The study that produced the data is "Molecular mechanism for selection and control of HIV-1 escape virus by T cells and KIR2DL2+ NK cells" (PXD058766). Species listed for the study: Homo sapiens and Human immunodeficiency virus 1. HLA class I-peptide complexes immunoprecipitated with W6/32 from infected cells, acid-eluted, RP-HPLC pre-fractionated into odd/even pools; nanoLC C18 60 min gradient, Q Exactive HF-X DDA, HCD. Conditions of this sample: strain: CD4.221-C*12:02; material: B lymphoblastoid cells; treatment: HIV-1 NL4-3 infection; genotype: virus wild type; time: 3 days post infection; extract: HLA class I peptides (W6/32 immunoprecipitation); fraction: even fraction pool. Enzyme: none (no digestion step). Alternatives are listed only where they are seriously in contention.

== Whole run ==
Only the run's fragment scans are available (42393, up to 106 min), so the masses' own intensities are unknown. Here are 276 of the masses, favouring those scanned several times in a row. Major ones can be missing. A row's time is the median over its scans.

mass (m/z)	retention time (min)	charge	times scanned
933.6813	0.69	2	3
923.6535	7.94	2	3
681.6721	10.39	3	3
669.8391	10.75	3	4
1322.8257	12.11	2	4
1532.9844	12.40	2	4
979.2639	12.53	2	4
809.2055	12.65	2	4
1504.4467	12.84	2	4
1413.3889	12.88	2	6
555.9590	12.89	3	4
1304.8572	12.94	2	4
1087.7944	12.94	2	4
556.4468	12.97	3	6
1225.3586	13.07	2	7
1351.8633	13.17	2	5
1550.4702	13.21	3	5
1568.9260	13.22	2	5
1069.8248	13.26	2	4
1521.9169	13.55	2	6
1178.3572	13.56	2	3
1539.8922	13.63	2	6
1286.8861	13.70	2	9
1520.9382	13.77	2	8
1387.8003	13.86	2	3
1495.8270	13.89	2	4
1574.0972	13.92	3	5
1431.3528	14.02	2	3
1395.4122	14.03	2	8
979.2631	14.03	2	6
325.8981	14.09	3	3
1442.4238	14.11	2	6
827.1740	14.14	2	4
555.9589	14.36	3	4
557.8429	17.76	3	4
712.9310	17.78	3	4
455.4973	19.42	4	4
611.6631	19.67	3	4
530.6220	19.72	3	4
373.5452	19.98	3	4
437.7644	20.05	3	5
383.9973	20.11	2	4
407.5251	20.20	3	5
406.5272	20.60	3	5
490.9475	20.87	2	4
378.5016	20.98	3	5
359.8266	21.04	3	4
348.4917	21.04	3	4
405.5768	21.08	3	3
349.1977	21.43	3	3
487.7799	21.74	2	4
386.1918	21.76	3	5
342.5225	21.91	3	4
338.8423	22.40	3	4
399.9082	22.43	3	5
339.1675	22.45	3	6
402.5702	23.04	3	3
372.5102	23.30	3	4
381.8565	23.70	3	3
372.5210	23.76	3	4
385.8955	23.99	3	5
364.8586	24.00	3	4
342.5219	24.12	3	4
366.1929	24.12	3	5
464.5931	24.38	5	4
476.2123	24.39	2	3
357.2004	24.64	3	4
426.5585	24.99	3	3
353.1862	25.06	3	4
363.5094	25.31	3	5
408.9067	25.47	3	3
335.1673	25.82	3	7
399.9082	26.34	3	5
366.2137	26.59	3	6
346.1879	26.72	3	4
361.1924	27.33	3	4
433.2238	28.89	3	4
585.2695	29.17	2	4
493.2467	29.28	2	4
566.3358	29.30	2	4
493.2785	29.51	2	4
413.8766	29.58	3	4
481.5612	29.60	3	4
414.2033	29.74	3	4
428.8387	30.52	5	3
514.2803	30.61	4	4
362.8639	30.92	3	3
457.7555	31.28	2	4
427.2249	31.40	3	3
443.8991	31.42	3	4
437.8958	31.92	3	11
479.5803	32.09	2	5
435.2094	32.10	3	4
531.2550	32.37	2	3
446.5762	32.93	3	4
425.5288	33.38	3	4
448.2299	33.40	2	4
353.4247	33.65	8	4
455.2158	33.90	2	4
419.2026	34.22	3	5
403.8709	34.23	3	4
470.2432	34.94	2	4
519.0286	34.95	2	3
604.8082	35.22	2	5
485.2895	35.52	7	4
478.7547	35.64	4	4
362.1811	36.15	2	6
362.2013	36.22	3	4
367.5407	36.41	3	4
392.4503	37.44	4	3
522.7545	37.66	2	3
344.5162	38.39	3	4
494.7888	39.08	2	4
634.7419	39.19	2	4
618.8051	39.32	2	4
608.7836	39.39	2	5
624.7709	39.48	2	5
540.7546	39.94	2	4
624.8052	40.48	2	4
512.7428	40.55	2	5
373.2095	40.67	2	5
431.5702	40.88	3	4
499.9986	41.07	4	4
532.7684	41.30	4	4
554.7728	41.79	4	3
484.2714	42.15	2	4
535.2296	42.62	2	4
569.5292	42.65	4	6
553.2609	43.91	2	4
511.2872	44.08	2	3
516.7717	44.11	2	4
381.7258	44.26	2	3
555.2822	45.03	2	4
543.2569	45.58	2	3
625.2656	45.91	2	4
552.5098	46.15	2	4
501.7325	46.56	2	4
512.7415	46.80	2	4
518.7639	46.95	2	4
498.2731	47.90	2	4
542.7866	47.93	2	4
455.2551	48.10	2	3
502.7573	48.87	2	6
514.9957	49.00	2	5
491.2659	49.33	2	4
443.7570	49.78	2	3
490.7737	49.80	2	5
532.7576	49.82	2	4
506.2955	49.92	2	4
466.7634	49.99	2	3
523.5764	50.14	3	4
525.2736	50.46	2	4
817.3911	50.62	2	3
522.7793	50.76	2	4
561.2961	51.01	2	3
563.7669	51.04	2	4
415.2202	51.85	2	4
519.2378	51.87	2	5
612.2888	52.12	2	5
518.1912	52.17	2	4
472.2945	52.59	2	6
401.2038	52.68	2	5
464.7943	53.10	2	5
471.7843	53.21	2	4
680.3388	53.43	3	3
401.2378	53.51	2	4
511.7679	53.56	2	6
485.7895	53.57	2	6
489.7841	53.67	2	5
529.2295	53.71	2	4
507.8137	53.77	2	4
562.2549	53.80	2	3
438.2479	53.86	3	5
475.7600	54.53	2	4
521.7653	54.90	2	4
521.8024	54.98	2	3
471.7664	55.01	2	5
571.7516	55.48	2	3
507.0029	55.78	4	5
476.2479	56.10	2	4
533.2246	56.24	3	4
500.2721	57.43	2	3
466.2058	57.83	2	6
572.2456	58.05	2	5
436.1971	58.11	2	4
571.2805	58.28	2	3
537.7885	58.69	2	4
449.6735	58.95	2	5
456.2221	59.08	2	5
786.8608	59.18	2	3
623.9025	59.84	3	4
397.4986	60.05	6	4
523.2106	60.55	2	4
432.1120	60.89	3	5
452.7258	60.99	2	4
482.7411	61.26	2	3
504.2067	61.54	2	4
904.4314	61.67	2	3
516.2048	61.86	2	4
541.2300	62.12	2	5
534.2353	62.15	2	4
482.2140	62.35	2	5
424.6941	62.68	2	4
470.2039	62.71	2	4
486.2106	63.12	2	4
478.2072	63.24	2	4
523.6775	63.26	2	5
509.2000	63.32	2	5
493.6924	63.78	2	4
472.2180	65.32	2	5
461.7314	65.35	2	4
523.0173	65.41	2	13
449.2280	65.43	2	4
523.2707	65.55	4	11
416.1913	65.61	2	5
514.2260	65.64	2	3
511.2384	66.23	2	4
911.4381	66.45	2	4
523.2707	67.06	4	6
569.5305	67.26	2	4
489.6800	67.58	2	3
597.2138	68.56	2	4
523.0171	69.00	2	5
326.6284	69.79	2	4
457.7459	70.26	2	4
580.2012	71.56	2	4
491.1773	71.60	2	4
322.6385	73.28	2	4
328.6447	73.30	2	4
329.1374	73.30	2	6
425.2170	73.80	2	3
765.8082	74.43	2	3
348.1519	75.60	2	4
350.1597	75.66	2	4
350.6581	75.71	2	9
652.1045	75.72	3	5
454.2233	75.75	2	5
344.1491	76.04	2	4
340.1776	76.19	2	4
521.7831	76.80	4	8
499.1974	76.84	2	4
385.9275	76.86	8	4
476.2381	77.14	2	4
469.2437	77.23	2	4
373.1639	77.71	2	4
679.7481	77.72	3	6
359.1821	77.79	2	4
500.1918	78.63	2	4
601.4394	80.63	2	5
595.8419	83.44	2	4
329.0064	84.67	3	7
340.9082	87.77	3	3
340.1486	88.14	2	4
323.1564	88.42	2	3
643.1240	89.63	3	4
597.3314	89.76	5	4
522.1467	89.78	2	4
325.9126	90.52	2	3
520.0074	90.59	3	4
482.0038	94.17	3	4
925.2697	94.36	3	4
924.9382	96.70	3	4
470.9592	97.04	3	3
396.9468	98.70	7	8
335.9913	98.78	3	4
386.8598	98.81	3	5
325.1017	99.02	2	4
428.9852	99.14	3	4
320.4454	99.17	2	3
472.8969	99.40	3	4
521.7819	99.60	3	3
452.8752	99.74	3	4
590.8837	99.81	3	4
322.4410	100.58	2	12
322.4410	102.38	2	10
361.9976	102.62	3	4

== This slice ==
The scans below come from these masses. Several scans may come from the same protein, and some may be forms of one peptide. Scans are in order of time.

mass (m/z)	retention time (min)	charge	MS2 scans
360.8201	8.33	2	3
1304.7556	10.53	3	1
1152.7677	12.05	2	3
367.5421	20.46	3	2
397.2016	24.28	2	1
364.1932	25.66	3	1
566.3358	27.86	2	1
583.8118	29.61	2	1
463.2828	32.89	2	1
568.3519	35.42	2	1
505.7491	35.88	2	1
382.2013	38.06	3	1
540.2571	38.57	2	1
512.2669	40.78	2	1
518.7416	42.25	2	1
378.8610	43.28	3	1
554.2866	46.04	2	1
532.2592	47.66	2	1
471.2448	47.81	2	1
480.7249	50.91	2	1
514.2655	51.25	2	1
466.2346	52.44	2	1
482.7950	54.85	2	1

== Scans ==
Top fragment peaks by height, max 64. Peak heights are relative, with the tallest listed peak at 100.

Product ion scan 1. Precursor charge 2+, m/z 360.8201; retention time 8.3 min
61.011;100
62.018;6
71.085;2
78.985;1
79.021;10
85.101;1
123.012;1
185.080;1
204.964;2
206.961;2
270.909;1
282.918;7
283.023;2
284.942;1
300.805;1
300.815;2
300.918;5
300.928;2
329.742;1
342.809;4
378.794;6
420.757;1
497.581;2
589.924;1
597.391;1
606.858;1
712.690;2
Annotated peaks: no assignments
Peptide matches: no reliable match

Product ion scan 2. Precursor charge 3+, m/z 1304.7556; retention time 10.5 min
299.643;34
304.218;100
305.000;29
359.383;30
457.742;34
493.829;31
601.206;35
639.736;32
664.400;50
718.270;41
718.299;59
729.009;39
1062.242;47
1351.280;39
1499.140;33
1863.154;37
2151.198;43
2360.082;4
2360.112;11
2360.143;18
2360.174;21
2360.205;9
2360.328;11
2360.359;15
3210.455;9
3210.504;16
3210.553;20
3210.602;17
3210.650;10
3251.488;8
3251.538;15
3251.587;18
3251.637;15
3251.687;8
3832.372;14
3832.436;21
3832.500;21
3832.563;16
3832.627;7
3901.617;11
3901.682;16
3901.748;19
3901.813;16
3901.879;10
Annotated peaks: no assignments
Peptide matches: unassigned

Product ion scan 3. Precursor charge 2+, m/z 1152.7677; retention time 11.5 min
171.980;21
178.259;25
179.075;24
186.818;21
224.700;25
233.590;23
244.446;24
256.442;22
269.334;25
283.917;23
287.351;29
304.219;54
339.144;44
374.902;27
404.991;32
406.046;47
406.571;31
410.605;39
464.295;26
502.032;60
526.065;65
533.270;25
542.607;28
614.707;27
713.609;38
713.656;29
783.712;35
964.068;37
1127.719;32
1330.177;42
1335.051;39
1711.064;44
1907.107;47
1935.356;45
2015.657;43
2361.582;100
Annotated peaks: no assignments
Peptide matches: unassigned

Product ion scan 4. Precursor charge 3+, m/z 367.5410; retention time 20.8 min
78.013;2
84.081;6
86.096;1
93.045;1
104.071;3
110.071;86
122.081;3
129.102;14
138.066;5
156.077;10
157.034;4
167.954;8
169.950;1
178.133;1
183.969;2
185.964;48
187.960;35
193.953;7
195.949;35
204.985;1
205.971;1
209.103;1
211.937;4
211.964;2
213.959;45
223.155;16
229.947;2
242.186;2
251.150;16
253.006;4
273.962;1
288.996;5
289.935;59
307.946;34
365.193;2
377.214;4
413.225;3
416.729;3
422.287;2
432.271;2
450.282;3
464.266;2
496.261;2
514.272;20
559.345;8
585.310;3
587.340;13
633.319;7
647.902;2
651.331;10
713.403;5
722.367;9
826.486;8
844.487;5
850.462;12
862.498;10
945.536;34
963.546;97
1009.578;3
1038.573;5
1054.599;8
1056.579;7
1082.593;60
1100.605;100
Annotated peaks: [(156.08, "y1"), (413.23, "y3"), (514.27, "y4"), (651.33, "y5"), (722.37, "y6"), (850.46, "y7"), (963.55, "y8"), (251.15, "b2"), (450.28, "b4"), (587.34, "b5"), (844.49, "b7"), (945.54, "b8"), (138.07, "y1-H2O"), (496.26, "y4-H2O"), (633.32, "y5-H2O"), (416.73, "y7-H2O^2"), (432.27, "b4-H2O"), (464.27, "b8-H2O^2"), (223.16, "a2"), (422.29, "a4"), (559.35, "a5"), (1100.61, "precursor"), (84.08, "imm K-NH3"), (86.10, "imm L/I"), (110.07, "imm H")]
Peptide matches:
1. HLKAHTRTH, probability 99%
Source protein: Krueppel-like factor 10 (KLF10, Q13118)

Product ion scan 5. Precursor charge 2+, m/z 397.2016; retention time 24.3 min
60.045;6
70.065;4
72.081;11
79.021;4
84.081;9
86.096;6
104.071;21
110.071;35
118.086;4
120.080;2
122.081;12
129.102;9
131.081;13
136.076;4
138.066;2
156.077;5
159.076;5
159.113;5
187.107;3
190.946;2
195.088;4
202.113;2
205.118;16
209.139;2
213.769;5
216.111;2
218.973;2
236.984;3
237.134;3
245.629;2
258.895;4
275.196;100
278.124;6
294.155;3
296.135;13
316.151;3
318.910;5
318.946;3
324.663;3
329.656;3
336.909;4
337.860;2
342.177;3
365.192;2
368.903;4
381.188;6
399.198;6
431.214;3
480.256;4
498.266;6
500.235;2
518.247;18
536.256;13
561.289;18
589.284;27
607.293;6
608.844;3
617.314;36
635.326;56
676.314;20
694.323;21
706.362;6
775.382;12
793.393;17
Annotated peaks: [(118.09, "y1"), (205.12, "y2"), (342.18, "y3"), (399.20, "y4"), (498.27, "y5"), (635.33, "y6"), (706.36, "y7"), (159.08, "b2"), (296.14, "b3"), (589.28, "b6"), (676.31, "b7"), (187.11, "y2-H2O"), (381.19, "y4-H2O"), (480.26, "y5-H2O"), (617.31, "y6-H2O"), (278.12, "b3-H2O"), (329.66, "b7-H2O^2"), (60.05, "a1"), (131.08, "a2"), (561.29, "a6"), (793.39, "precursor"), (195.09, "GH internal"), (209.14, "HV-CO internal"), (237.13, "HV internal"), (294.16, "HVG internal"), (365.19, "AHVG internal"), (431.21, "HVGH internal"), (72.08, "imm V"), (110.07, "imm H")]
Peptide matches:
1. SAHVGHSV, probability 99%
Source protein: Rab3 GTPase-activating protein non-catalytic subunit (RAB3GAP2, Q9H2M9)

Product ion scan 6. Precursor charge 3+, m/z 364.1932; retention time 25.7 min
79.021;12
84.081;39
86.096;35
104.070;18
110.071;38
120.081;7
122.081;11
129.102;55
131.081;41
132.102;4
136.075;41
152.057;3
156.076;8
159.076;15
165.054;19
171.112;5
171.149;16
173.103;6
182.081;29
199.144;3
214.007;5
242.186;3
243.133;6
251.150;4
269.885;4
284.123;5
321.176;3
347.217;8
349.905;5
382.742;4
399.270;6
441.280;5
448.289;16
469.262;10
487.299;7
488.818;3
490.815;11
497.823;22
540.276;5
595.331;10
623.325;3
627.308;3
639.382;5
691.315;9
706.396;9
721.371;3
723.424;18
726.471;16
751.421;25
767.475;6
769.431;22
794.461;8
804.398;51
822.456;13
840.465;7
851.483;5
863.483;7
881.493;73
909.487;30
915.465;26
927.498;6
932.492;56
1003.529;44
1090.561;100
Annotated peaks: [(182.08, "y1"), (691.32, "y5"), (804.40, "y6"), (932.49, "y7"), (1003.53, "y8"), (159.08, "b2"), (909.49, "b8"), (915.47, "y7-NH3"), (131.08, "a2"), (881.49, "a8"), (1090.56, "precursor"), (84.08, "imm K-NH3"), (86.10, "imm L/I"), (110.07, "imm H"), (136.08, "imm Y")]
Peptide matches:
1. SAKLERSHY, probability 99%
Source protein: Retrotransposon-derived protein PEG10 (PEG10, Q86TG7)

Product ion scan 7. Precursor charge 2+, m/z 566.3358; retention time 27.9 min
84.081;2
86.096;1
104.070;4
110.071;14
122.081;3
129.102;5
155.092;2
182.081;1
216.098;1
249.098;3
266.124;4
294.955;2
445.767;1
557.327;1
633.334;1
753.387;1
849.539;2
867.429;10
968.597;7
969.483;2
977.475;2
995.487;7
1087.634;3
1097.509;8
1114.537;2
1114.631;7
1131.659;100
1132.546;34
Annotated peaks: [(182.08, "y1"), (633.33, "y5"), (849.54, "b7"), (557.33, "precursor-H2O^2"), (1131.66, "precursor"), (84.08, "imm K-NH3"), (86.10, "imm L/I")]
Peptide matches:
1. KTRIPPRTY, probability 90%
Source protein: Kanadaptin (SLC4A1AP, Q9BWU0)

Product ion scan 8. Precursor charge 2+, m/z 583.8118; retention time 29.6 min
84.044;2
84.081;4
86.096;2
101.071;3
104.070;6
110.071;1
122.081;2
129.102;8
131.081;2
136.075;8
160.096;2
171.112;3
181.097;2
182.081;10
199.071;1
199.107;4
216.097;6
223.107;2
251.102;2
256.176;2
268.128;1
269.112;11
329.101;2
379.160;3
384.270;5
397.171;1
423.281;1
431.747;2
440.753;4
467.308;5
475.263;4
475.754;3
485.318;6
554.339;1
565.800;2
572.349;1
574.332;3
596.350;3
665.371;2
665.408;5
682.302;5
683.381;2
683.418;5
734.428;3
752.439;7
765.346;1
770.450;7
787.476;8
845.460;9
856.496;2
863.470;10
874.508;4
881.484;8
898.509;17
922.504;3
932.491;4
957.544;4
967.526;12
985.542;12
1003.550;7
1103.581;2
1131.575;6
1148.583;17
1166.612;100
Annotated peaks: [(182.08, "y1"), (269.11, "y2"), (397.17, "y3"), (682.30, "y6"), (256.18, "b2"), (384.27, "b3"), (485.32, "b4"), (683.42, "b6"), (770.45, "b7"), (898.51, "b8"), (985.54, "b9"), (251.10, "y2-H2O"), (379.16, "y3-H2O"), (765.35, "y7-H2O"), (467.31, "b4-H2O"), (665.41, "b6-H2O"), (752.44, "b7-H2O"), (881.48, "b8-NH3"), (440.75, "b8-H2O^2"), (967.53, "b9-H2O"), (957.54, "a9"), (1166.61, "precursor"), (84.04, "imm Q-NH3"), (84.08, "imm K-NH3"), (101.07, "imm Q"), (136.08, "imm Y")]
Peptide matches:
1. RVKTPTSQSY, probability 99%
Source protein: Zinc finger protein 281 (ZNF281, Q9Y2X9)

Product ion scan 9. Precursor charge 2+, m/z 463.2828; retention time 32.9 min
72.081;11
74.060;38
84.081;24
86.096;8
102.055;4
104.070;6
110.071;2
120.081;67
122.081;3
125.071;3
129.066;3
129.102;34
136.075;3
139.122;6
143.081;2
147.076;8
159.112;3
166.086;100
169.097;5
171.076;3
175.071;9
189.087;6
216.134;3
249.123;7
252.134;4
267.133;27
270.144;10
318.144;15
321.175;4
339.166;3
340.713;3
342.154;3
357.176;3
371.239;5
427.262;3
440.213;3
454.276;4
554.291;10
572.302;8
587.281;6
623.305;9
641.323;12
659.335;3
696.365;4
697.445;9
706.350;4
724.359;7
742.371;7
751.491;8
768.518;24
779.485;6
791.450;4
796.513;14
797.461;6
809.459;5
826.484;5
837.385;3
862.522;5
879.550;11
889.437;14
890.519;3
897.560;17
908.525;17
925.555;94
Annotated peaks: no assignments
Peptide matches: unassigned

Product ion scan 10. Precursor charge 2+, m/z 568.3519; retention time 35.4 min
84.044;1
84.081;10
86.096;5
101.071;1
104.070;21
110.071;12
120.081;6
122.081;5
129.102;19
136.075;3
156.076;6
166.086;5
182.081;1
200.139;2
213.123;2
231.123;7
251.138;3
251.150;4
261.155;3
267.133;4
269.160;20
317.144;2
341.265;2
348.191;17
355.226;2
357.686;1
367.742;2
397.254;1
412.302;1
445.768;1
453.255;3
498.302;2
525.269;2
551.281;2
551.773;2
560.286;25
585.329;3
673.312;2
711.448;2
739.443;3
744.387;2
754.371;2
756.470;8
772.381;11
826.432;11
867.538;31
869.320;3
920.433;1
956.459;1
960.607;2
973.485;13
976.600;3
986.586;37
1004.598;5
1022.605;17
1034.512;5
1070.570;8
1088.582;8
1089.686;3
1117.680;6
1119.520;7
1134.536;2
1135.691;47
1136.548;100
Annotated peaks: [(269.16, "y2"), (397.25, "y3"), (1022.61, "y8"), (498.30, "b4"), (739.44, "b6"), (867.54, "b7"), (1004.60, "b8"), (251.15, "y2-H2O"), (986.59, "b8-H2O"), (711.45, "a6"), (976.60, "a8"), (1135.69, "precursor"), (84.04, "imm Q-NH3"), (84.08, "imm K-NH3"), (86.10, "imm L/I"), (101.07, "imm Q"), (110.07, "imm H")]
Peptide matches:
1. IIRDQIKHL, probability 99%
Source protein: Protein bicaudal D homolog 2 (BICD2, Q8TD16) (or a close relative)

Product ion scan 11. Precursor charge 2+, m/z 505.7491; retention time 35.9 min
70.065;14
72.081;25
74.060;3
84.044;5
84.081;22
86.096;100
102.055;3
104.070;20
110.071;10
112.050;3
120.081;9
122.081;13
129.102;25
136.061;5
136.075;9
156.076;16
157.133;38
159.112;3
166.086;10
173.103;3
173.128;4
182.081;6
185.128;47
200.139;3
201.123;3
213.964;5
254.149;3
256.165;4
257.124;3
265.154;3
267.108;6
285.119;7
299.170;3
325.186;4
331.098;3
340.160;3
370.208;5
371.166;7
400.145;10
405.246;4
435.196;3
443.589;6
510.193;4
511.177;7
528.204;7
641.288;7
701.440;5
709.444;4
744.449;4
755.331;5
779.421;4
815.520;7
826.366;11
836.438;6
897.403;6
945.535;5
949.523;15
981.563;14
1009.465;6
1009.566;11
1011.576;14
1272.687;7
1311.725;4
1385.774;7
Annotated peaks: [(156.08, "y1"), (285.12, "y2"), (400.15, "y3"), (528.20, "y4"), (641.29, "y5"), (755.33, "y6"), (826.37, "y7"), (897.40, "y8"), (185.13, "b2"), (256.17, "b3"), (370.21, "b4"), (267.11, "y2-H2O"), (510.19, "y4-H2O"), (511.18, "y4-NH3"), (157.13, "a2"), (257.12, "AAN internal"), (299.17, "ANI internal"), (84.04, "imm E-H2O"), (86.10, "imm L/I"), (102.06, "imm E"), (110.07, "imm H")]
Peptide matches:
1. IAANIQDEH, probability 99%
Source protein: Phosphatidylinositol 4-kinase alpha (PI4KA, P42356)

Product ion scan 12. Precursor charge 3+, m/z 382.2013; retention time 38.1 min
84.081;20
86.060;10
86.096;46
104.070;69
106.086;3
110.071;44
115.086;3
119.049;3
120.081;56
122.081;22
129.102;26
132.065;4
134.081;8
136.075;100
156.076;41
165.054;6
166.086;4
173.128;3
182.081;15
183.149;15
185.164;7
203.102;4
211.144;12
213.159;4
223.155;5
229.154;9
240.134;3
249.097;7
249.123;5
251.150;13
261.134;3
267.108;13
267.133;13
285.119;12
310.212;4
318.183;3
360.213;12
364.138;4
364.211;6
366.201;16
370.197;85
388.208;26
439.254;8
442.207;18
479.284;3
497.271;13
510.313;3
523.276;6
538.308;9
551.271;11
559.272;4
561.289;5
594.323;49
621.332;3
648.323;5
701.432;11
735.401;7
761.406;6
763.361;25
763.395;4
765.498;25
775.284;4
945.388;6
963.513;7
Annotated peaks: [(156.08, "y1"), (285.12, "y2"), (497.27, "y4"), (594.32, "y5"), (251.15, "b2"), (388.21, "b3"), (551.27, "b4"), (648.32, "b5"), (761.41, "b6"), (267.11, "y2-H2O"), (240.13, "y4-H2O^2"), (370.20, "b3-H2O"), (267.13, "b4-H2O^2"), (223.16, "a2"), (360.21, "a3"), (523.28, "a4"), (183.15, "PL-CO internal"), (185.16, "LV-CO internal"), (211.14, "PL internal"), (213.16, "LV internal"), (310.21, "PLV internal"), (439.25, "PLVE internal"), (86.10, "imm L/I"), (110.07, "imm H"), (136.08, "imm Y")]
Peptide matches:
1. HIHYPLVEH, probability 99%
Source protein: Rab3 GTPase-activating protein non-catalytic subunit (RAB3GAP2, Q9H2M9)

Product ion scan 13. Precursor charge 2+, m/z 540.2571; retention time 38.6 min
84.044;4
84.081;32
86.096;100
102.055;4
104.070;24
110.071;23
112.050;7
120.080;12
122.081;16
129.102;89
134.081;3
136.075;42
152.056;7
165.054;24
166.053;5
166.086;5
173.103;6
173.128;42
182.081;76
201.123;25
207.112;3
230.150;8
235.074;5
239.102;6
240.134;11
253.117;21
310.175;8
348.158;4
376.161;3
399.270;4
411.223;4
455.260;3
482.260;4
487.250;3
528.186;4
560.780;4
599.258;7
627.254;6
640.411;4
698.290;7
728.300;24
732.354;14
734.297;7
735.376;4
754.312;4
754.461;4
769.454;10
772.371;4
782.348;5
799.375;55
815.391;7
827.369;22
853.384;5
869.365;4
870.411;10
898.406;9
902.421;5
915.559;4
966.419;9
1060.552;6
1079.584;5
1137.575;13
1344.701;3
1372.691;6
Annotated peaks: [(182.08, "y1"), (310.18, "y2"), (411.22, "y3"), (482.26, "y4"), (732.35, "y6"), (966.42, "y8"), (201.12, "b2"), (348.16, "b3"), (815.39, "y7-CH4SO"), (902.42, "y8-CH4SO"), (173.13, "a2"), (84.08, "imm K-NH3"), (86.10, "imm L/I"), (136.08, "imm Y")]
Peptide matches:
1. ISM(+15.99)YSATKY, probability 99%
Source protein: Cystathionine gamma-lyase (CTH, P32929)

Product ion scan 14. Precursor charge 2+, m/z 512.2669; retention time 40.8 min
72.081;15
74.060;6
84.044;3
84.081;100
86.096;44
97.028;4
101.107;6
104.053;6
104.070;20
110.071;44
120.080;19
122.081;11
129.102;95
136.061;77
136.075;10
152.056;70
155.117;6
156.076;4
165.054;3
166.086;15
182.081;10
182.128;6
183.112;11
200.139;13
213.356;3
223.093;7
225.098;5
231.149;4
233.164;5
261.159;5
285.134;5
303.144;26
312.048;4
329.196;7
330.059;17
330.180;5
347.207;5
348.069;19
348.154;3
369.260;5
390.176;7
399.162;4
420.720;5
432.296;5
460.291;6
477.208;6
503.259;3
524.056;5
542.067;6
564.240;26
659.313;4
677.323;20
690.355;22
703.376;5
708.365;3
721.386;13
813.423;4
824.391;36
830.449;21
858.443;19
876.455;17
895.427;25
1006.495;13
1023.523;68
Annotated peaks: [(166.09, "y1"), (303.14, "y2"), (390.18, "y3"), (477.21, "y4"), (564.24, "y5"), (677.32, "y6"), (824.39, "y7"), (895.43, "y8"), (200.14, "b2"), (347.21, "b3"), (460.29, "b4"), (721.39, "b7"), (858.44, "b8"), (285.13, "y2-H2O"), (659.31, "y6-H2O"), (182.13, "b2-H2O"), (183.11, "b2-NH3"), (329.20, "b3-H2O"), (330.18, "b3-NH3"), (703.38, "b7-H2O"), (420.72, "b8-H2O^2"), (101.11, "a1"), (432.30, "a4"), (830.45, "a8"), (503.26, "precursor-H2O^2"), (1023.52, "precursor"), (399.16, "SSSH internal"), (84.08, "imm K-NH3"), (86.10, "imm L/I"), (110.07, "imm H"), (120.08, "imm F")]
Peptide matches:
1. KAFISSSHF, probability 99%
Source protein: Zinc finger protein 14 (ZNF14, P17017)

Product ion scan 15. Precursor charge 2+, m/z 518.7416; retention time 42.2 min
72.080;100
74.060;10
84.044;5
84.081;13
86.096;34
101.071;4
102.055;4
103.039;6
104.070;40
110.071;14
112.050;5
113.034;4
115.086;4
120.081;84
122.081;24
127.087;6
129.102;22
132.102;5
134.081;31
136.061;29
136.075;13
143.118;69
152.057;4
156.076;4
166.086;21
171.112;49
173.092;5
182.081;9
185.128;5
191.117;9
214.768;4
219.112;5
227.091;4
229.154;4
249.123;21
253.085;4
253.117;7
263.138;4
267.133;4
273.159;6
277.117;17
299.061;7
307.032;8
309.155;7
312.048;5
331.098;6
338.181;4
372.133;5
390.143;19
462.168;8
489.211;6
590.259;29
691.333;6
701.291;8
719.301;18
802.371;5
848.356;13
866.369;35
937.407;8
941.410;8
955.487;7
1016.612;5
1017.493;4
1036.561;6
Annotated peaks: [(253.09, "y2"), (390.14, "y3"), (489.21, "y4"), (590.26, "y5"), (719.30, "y6"), (866.37, "y7"), (937.41, "y8"), (171.11, "b2"), (372.13, "y3-H2O"), (701.29, "y6-H2O"), (802.37, "y7-CH4SO"), (848.36, "y7-H2O"), (143.12, "a2"), (191.12, "AF-CO internal"), (219.11, "AF internal"), (249.12, "FE-CO internal"), (277.12, "FE internal"), (338.18, "TVH internal"), (72.08, "imm V"), (74.06, "imm T"), (84.04, "imm E-H2O"), (102.06, "imm E"), (110.07, "imm H"), (120.08, "imm F")]
Peptide matches:
1. VAFETVHSM(+15.99), probability 99%
Source protein: 5-aminolevulinate synthase, erythroid-specific, mitochondrial (ALAS2, P22557) (or a close relative)

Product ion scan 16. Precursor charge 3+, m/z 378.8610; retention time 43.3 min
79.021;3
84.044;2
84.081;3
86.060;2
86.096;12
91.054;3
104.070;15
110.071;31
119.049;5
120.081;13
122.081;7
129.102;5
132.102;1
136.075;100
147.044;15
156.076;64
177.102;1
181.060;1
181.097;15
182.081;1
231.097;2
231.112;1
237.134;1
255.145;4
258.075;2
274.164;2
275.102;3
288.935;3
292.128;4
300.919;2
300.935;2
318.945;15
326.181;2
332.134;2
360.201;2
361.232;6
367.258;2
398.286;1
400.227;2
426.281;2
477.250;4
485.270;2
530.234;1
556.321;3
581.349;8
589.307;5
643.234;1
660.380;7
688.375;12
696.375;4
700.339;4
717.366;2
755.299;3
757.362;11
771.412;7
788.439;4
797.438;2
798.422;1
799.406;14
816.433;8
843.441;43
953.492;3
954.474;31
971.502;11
Annotated peaks: [(156.08, "y1"), (255.15, "y2"), (326.18, "y3"), (581.35, "y5"), (696.38, "y6"), (843.44, "y7"), (971.50, "y8"), (292.13, "b2"), (237.13, "y2-H2O"), (953.49, "y8-H2O"), (954.47, "y8-NH3"), (477.25, "y8-H2O^2"), (275.10, "b2-NH3"), (426.28, "RVAV internal"), (84.04, "imm Q-NH3"), (110.07, "imm H"), (120.08, "imm F"), (136.08, "imm Y")]
Peptide matches:
1. YQFDRVAVH, probability 99%
Source protein: Acyl-coenzyme A thioesterase MBLAC2 (MBLAC2, Q68D91)

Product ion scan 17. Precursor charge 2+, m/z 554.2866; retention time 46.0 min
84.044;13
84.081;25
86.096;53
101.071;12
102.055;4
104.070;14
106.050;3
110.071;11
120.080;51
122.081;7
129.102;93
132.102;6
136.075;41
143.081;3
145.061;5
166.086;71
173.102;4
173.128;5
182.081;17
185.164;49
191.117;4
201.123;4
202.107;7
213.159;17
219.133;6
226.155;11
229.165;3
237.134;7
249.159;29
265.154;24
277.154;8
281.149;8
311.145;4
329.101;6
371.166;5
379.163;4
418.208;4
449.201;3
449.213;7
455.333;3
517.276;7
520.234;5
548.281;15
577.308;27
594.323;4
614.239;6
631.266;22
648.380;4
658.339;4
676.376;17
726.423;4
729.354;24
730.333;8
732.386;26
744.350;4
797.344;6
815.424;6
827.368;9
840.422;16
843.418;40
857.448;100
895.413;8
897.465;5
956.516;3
Annotated peaks: [(166.09, "y1"), (265.15, "y2"), (895.41, "y8"), (213.16, "b2"), (658.34, "b6"), (843.42, "b8"), (185.16, "a2"), (815.42, "a8"), (84.04, "imm Q-NH3"), (84.08, "imm K-NH3"), (86.10, "imm L/I"), (101.07, "imm Q"), (120.08, "imm F")]
Peptide matches:
1. VIKDSDGQVF, probability 90%
Source protein: Oxidation resistance protein 1 (OXR1, Q8N573)

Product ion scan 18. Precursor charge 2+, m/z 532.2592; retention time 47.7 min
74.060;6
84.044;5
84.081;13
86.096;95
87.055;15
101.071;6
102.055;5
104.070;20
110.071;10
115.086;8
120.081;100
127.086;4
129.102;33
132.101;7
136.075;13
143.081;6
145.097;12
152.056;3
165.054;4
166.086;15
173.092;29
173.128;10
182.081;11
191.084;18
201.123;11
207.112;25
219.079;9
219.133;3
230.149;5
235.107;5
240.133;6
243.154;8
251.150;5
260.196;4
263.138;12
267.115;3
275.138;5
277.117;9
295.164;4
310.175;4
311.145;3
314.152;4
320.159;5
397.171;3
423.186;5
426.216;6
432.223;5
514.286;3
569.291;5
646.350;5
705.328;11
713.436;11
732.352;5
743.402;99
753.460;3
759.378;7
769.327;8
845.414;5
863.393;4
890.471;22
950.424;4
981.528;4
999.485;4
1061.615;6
Relative to scan 13, the neutral mass is about 16.00 Da lighter. Recurring here: that scan's b2, y1, y2 and y6. Shifted by that mass: that scan's y8 to 950.42.
Annotated peaks: [(182.08, "y1"), (310.18, "y2"), (569.29, "y5"), (732.35, "y6"), (863.39, "y7"), (950.42, "y8"), (201.12, "b2"), (314.15, "b3-H2O"), (173.13, "a2"), (423.19, "YSAT internal"), (74.06, "imm T"), (84.08, "imm K-NH3"), (86.10, "imm L/I"), (136.08, "imm Y")]
Peptide matches:
1. ISMYSATKY, probability 99%
Source protein: Cystathionine gamma-lyase (CTH, P32929)

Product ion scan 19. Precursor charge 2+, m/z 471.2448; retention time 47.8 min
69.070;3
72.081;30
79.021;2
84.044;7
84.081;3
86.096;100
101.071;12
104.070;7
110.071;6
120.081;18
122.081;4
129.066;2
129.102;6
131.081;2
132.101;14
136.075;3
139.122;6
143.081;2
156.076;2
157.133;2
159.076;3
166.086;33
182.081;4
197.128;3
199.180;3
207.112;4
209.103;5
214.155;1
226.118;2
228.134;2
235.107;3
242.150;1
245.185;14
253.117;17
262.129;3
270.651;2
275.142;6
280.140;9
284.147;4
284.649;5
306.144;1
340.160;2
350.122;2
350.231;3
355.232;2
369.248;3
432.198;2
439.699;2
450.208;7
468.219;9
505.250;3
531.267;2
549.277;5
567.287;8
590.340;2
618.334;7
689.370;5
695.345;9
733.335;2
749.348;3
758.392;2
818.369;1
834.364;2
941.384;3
Annotated peaks: [(166.09, "y1"), (253.12, "y2"), (143.08, "b2"), (280.14, "b3"), (505.25, "b5"), (618.33, "b6"), (689.37, "b7"), (235.11, "y2-H2O"), (306.14, "y3-H2O"), (262.13, "b3-H2O"), (758.39, "b8-H2O"), (590.34, "a6"), (131.08, "AS-CO internal"), (159.08, "AS internal"), (209.10, "AH internal"), (214.16, "QL-CO internal"), (226.12, "PQ internal"), (242.15, "QL internal"), (84.04, "imm Q-NH3"), (86.10, "imm L/I"), (101.07, "imm Q"), (110.07, "imm H"), (120.08, "imm F")]
Peptide matches:
1. AAHPQLASF, probability 95%
Source protein: Bromodomain adjacent to zinc finger domain protein 2B (BAZ2B, Q9UIF8)

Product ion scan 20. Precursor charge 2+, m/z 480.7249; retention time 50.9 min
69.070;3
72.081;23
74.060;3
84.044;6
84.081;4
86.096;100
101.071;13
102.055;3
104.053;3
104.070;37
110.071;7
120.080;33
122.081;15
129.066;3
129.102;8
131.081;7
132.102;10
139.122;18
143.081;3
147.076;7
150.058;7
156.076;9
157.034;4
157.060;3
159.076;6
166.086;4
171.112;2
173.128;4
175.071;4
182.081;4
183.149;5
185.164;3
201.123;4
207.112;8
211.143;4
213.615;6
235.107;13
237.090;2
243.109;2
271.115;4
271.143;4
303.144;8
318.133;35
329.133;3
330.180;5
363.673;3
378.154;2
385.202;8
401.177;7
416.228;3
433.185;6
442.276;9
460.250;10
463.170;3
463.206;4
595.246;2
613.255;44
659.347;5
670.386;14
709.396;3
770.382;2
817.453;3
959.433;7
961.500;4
Annotated peaks: [(156.08, "y1"), (243.11, "y2"), (401.18, "y4"), (613.26, "y6"), (363.67, "y7^2"), (235.11, "b2"), (595.25, "y6-H2O"), (330.18, "b3-H2O"), (207.11, "a2"), (74.06, "imm T"), (86.10, "imm L/I"), (110.07, "imm H"), (120.08, "imm F")]
Peptide matches:
1. FSIPDTGSH, probability 99%
Source protein: Mismatch repair endonuclease PMS2 (PMS2, P54278) (or a close relative)

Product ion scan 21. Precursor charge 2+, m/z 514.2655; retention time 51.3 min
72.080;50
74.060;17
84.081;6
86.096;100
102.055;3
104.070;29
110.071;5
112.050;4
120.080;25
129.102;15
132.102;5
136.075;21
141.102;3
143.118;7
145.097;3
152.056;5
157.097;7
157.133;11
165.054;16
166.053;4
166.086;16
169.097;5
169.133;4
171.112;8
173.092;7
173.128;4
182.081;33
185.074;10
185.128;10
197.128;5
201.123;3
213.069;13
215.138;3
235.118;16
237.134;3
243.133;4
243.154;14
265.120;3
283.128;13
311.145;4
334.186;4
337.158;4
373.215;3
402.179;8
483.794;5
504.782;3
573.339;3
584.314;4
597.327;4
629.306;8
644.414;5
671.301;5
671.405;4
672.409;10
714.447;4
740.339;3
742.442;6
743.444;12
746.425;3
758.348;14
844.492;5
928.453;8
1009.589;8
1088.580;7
Annotated peaks: [(166.05, "y1"), (265.12, "y2"), (402.18, "y3"), (629.31, "y5"), (758.35, "y6"), (928.45, "y8"), (157.10, "b2"), (201.12, "y2-CH4SO"), (740.34, "y6-H2O"), (129.10, "a2"), (72.08, "imm V"), (86.10, "imm L/I"), (102.06, "imm E"), (110.07, "imm H")]
Peptide matches:
1. VGIENIHVM(+15.99), probability 99%
Source protein: Phosphatidylinositol-3,5-bisphosphate 3-phosphatase MTMR6 (MTMR6, Q9Y217)

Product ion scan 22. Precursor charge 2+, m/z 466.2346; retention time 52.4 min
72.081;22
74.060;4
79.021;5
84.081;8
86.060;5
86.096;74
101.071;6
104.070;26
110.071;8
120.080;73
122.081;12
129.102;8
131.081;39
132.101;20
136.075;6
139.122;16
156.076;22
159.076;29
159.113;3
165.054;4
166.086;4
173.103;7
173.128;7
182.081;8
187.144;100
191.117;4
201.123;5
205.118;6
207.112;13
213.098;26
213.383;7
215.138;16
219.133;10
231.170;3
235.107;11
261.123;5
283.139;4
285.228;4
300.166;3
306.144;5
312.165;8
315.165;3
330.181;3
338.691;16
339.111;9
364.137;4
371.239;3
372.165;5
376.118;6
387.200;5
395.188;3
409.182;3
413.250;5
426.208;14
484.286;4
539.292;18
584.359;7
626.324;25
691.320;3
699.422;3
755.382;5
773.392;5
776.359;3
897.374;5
Annotated peaks: [(156.08, "y1"), (213.10, "y2"), (312.17, "y3"), (426.21, "y4"), (539.29, "y5"), (626.32, "y6"), (773.39, "y7"), (387.20, "y7^2"), (159.08, "b2"), (306.14, "b3"), (409.18, "y4-NH3"), (755.38, "y7-H2O"), (131.08, "a2"), (173.13, "SI-CO internal"), (201.12, "SI internal"), (207.11, "FS-CO internal"), (235.11, "FS internal"), (315.17, "SIN internal"), (72.08, "imm V"), (86.10, "imm L/I"), (110.07, "imm H"), (120.08, "imm F")]
Peptide matches:
1. SAFSINVGH, probability 99%
Source protein: Zinc finger protein 281 (ZNF281, Q9Y2X9)

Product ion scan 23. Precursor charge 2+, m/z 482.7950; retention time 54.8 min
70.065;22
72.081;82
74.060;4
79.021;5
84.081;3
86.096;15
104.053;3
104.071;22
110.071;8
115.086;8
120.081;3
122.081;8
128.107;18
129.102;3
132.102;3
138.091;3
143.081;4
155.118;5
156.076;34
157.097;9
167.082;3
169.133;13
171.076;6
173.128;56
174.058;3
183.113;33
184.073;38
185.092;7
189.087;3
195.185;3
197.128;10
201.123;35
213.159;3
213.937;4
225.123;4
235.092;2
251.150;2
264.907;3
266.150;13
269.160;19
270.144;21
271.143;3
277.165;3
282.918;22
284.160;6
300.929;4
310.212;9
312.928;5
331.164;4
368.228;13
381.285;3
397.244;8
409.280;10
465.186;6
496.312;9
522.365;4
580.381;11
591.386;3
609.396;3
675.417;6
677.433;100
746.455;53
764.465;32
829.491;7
Annotated peaks: [(156.08, "y1"), (269.16, "y2"), (368.23, "y3"), (580.38, "y5"), (677.43, "y6"), (764.47, "y7"), (201.12, "b2"), (251.15, "y2-H2O"), (746.46, "y7-H2O"), (183.11, "b2-H2O"), (270.14, "b3-H2O"), (173.13, "a2"), (157.10, "SP-CO internal"), (167.08, "SP-H2O internal"), (169.13, "PV-CO internal"), (171.08, "TS-H2O internal"), (185.09, "SP internal"), (189.09, "TS internal"), (197.13, "PV internal"), (213.16, "VL internal"), (266.15, "SPV-H2O internal"), (284.16, "SPV internal"), (310.21, "PVL internal"), (397.24, "SPVL internal"), (409.28, "PVLV internal"), (522.37, "PVLVI internal"), (70.07, "imm P"), (72.08, "imm V"), (74.06, "imm T"), (86.10, "imm L/I"), (110.07, "imm H")]
Peptide matches:
1. VTSPVLVIH, probability 99%
Source protein: Alpha/beta hydrolase domain-containing protein 17C (ABHD17C, Q6PCB6)

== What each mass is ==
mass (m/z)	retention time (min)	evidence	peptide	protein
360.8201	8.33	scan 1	unassigned	-
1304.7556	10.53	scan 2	unassigned	-
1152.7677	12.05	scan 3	unassigned	-
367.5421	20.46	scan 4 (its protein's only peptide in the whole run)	HLKAHTRTH	KLF10 (rests on one peptide)
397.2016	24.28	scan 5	SAHVGHSV	RAB3GAP2
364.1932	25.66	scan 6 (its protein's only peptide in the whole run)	SAKLERSHY	PEG10 (rests on one peptide)
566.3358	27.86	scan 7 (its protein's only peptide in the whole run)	KTRIPPRTY	SLC4A1AP (rests on one peptide)
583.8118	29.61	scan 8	RVKTPTSQSY	ZNF281
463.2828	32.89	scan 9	unassigned	-
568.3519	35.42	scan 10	IIRDQIKHL	BICD2 (or a close relative)
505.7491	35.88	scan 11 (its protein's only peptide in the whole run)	IAANIQDEH	PI4KA (rests on one peptide)
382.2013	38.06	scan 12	HIHYPLVEH	RAB3GAP2
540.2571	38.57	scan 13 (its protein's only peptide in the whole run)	ISM(+15.99)YSATKY	CTH (rests on one peptide)
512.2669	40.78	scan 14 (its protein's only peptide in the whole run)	KAFISSSHF	ZNF14 (rests on one peptide)
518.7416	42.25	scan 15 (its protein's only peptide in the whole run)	VAFETVHSM(+15.99)	ALAS2 (or a close relative) (rests on one peptide)
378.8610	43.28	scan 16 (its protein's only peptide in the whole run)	YQFDRVAVH	MBLAC2 (rests on one peptide)
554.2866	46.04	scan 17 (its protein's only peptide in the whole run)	VIKDSDGQVF	OXR1 (rests on one peptide)
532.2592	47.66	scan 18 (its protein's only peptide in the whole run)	ISMYSATKY	CTH (rests on one peptide)
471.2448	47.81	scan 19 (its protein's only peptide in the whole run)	AAHPQLASF	BAZ2B (rests on one peptide)
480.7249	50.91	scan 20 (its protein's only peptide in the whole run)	FSIPDTGSH	PMS2 (or a close relative) (rests on one peptide)
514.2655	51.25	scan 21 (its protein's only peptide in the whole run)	VGIENIHVM(+15.99)	MTMR6 (rests on one peptide)
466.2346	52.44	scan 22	SAFSINVGH	ZNF281
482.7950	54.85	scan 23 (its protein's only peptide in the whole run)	VTSPVLVIH	ABHD17C (rests on one peptide)

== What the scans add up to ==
- Scans 5 and 12: 2 peptides of Rab3 GTPase-activating protein non-catalytic subunit (RAB3GAP2, Q9H2M9). These scans cover residues 840-847 and 1149-1157 of its 1393 residues.
- Scans 8 and 22: 2 peptides of Zinc finger protein 281 (ZNF281, Q9Y2X9). These scans cover residues 551-559 and 885-894 of its 895 residues.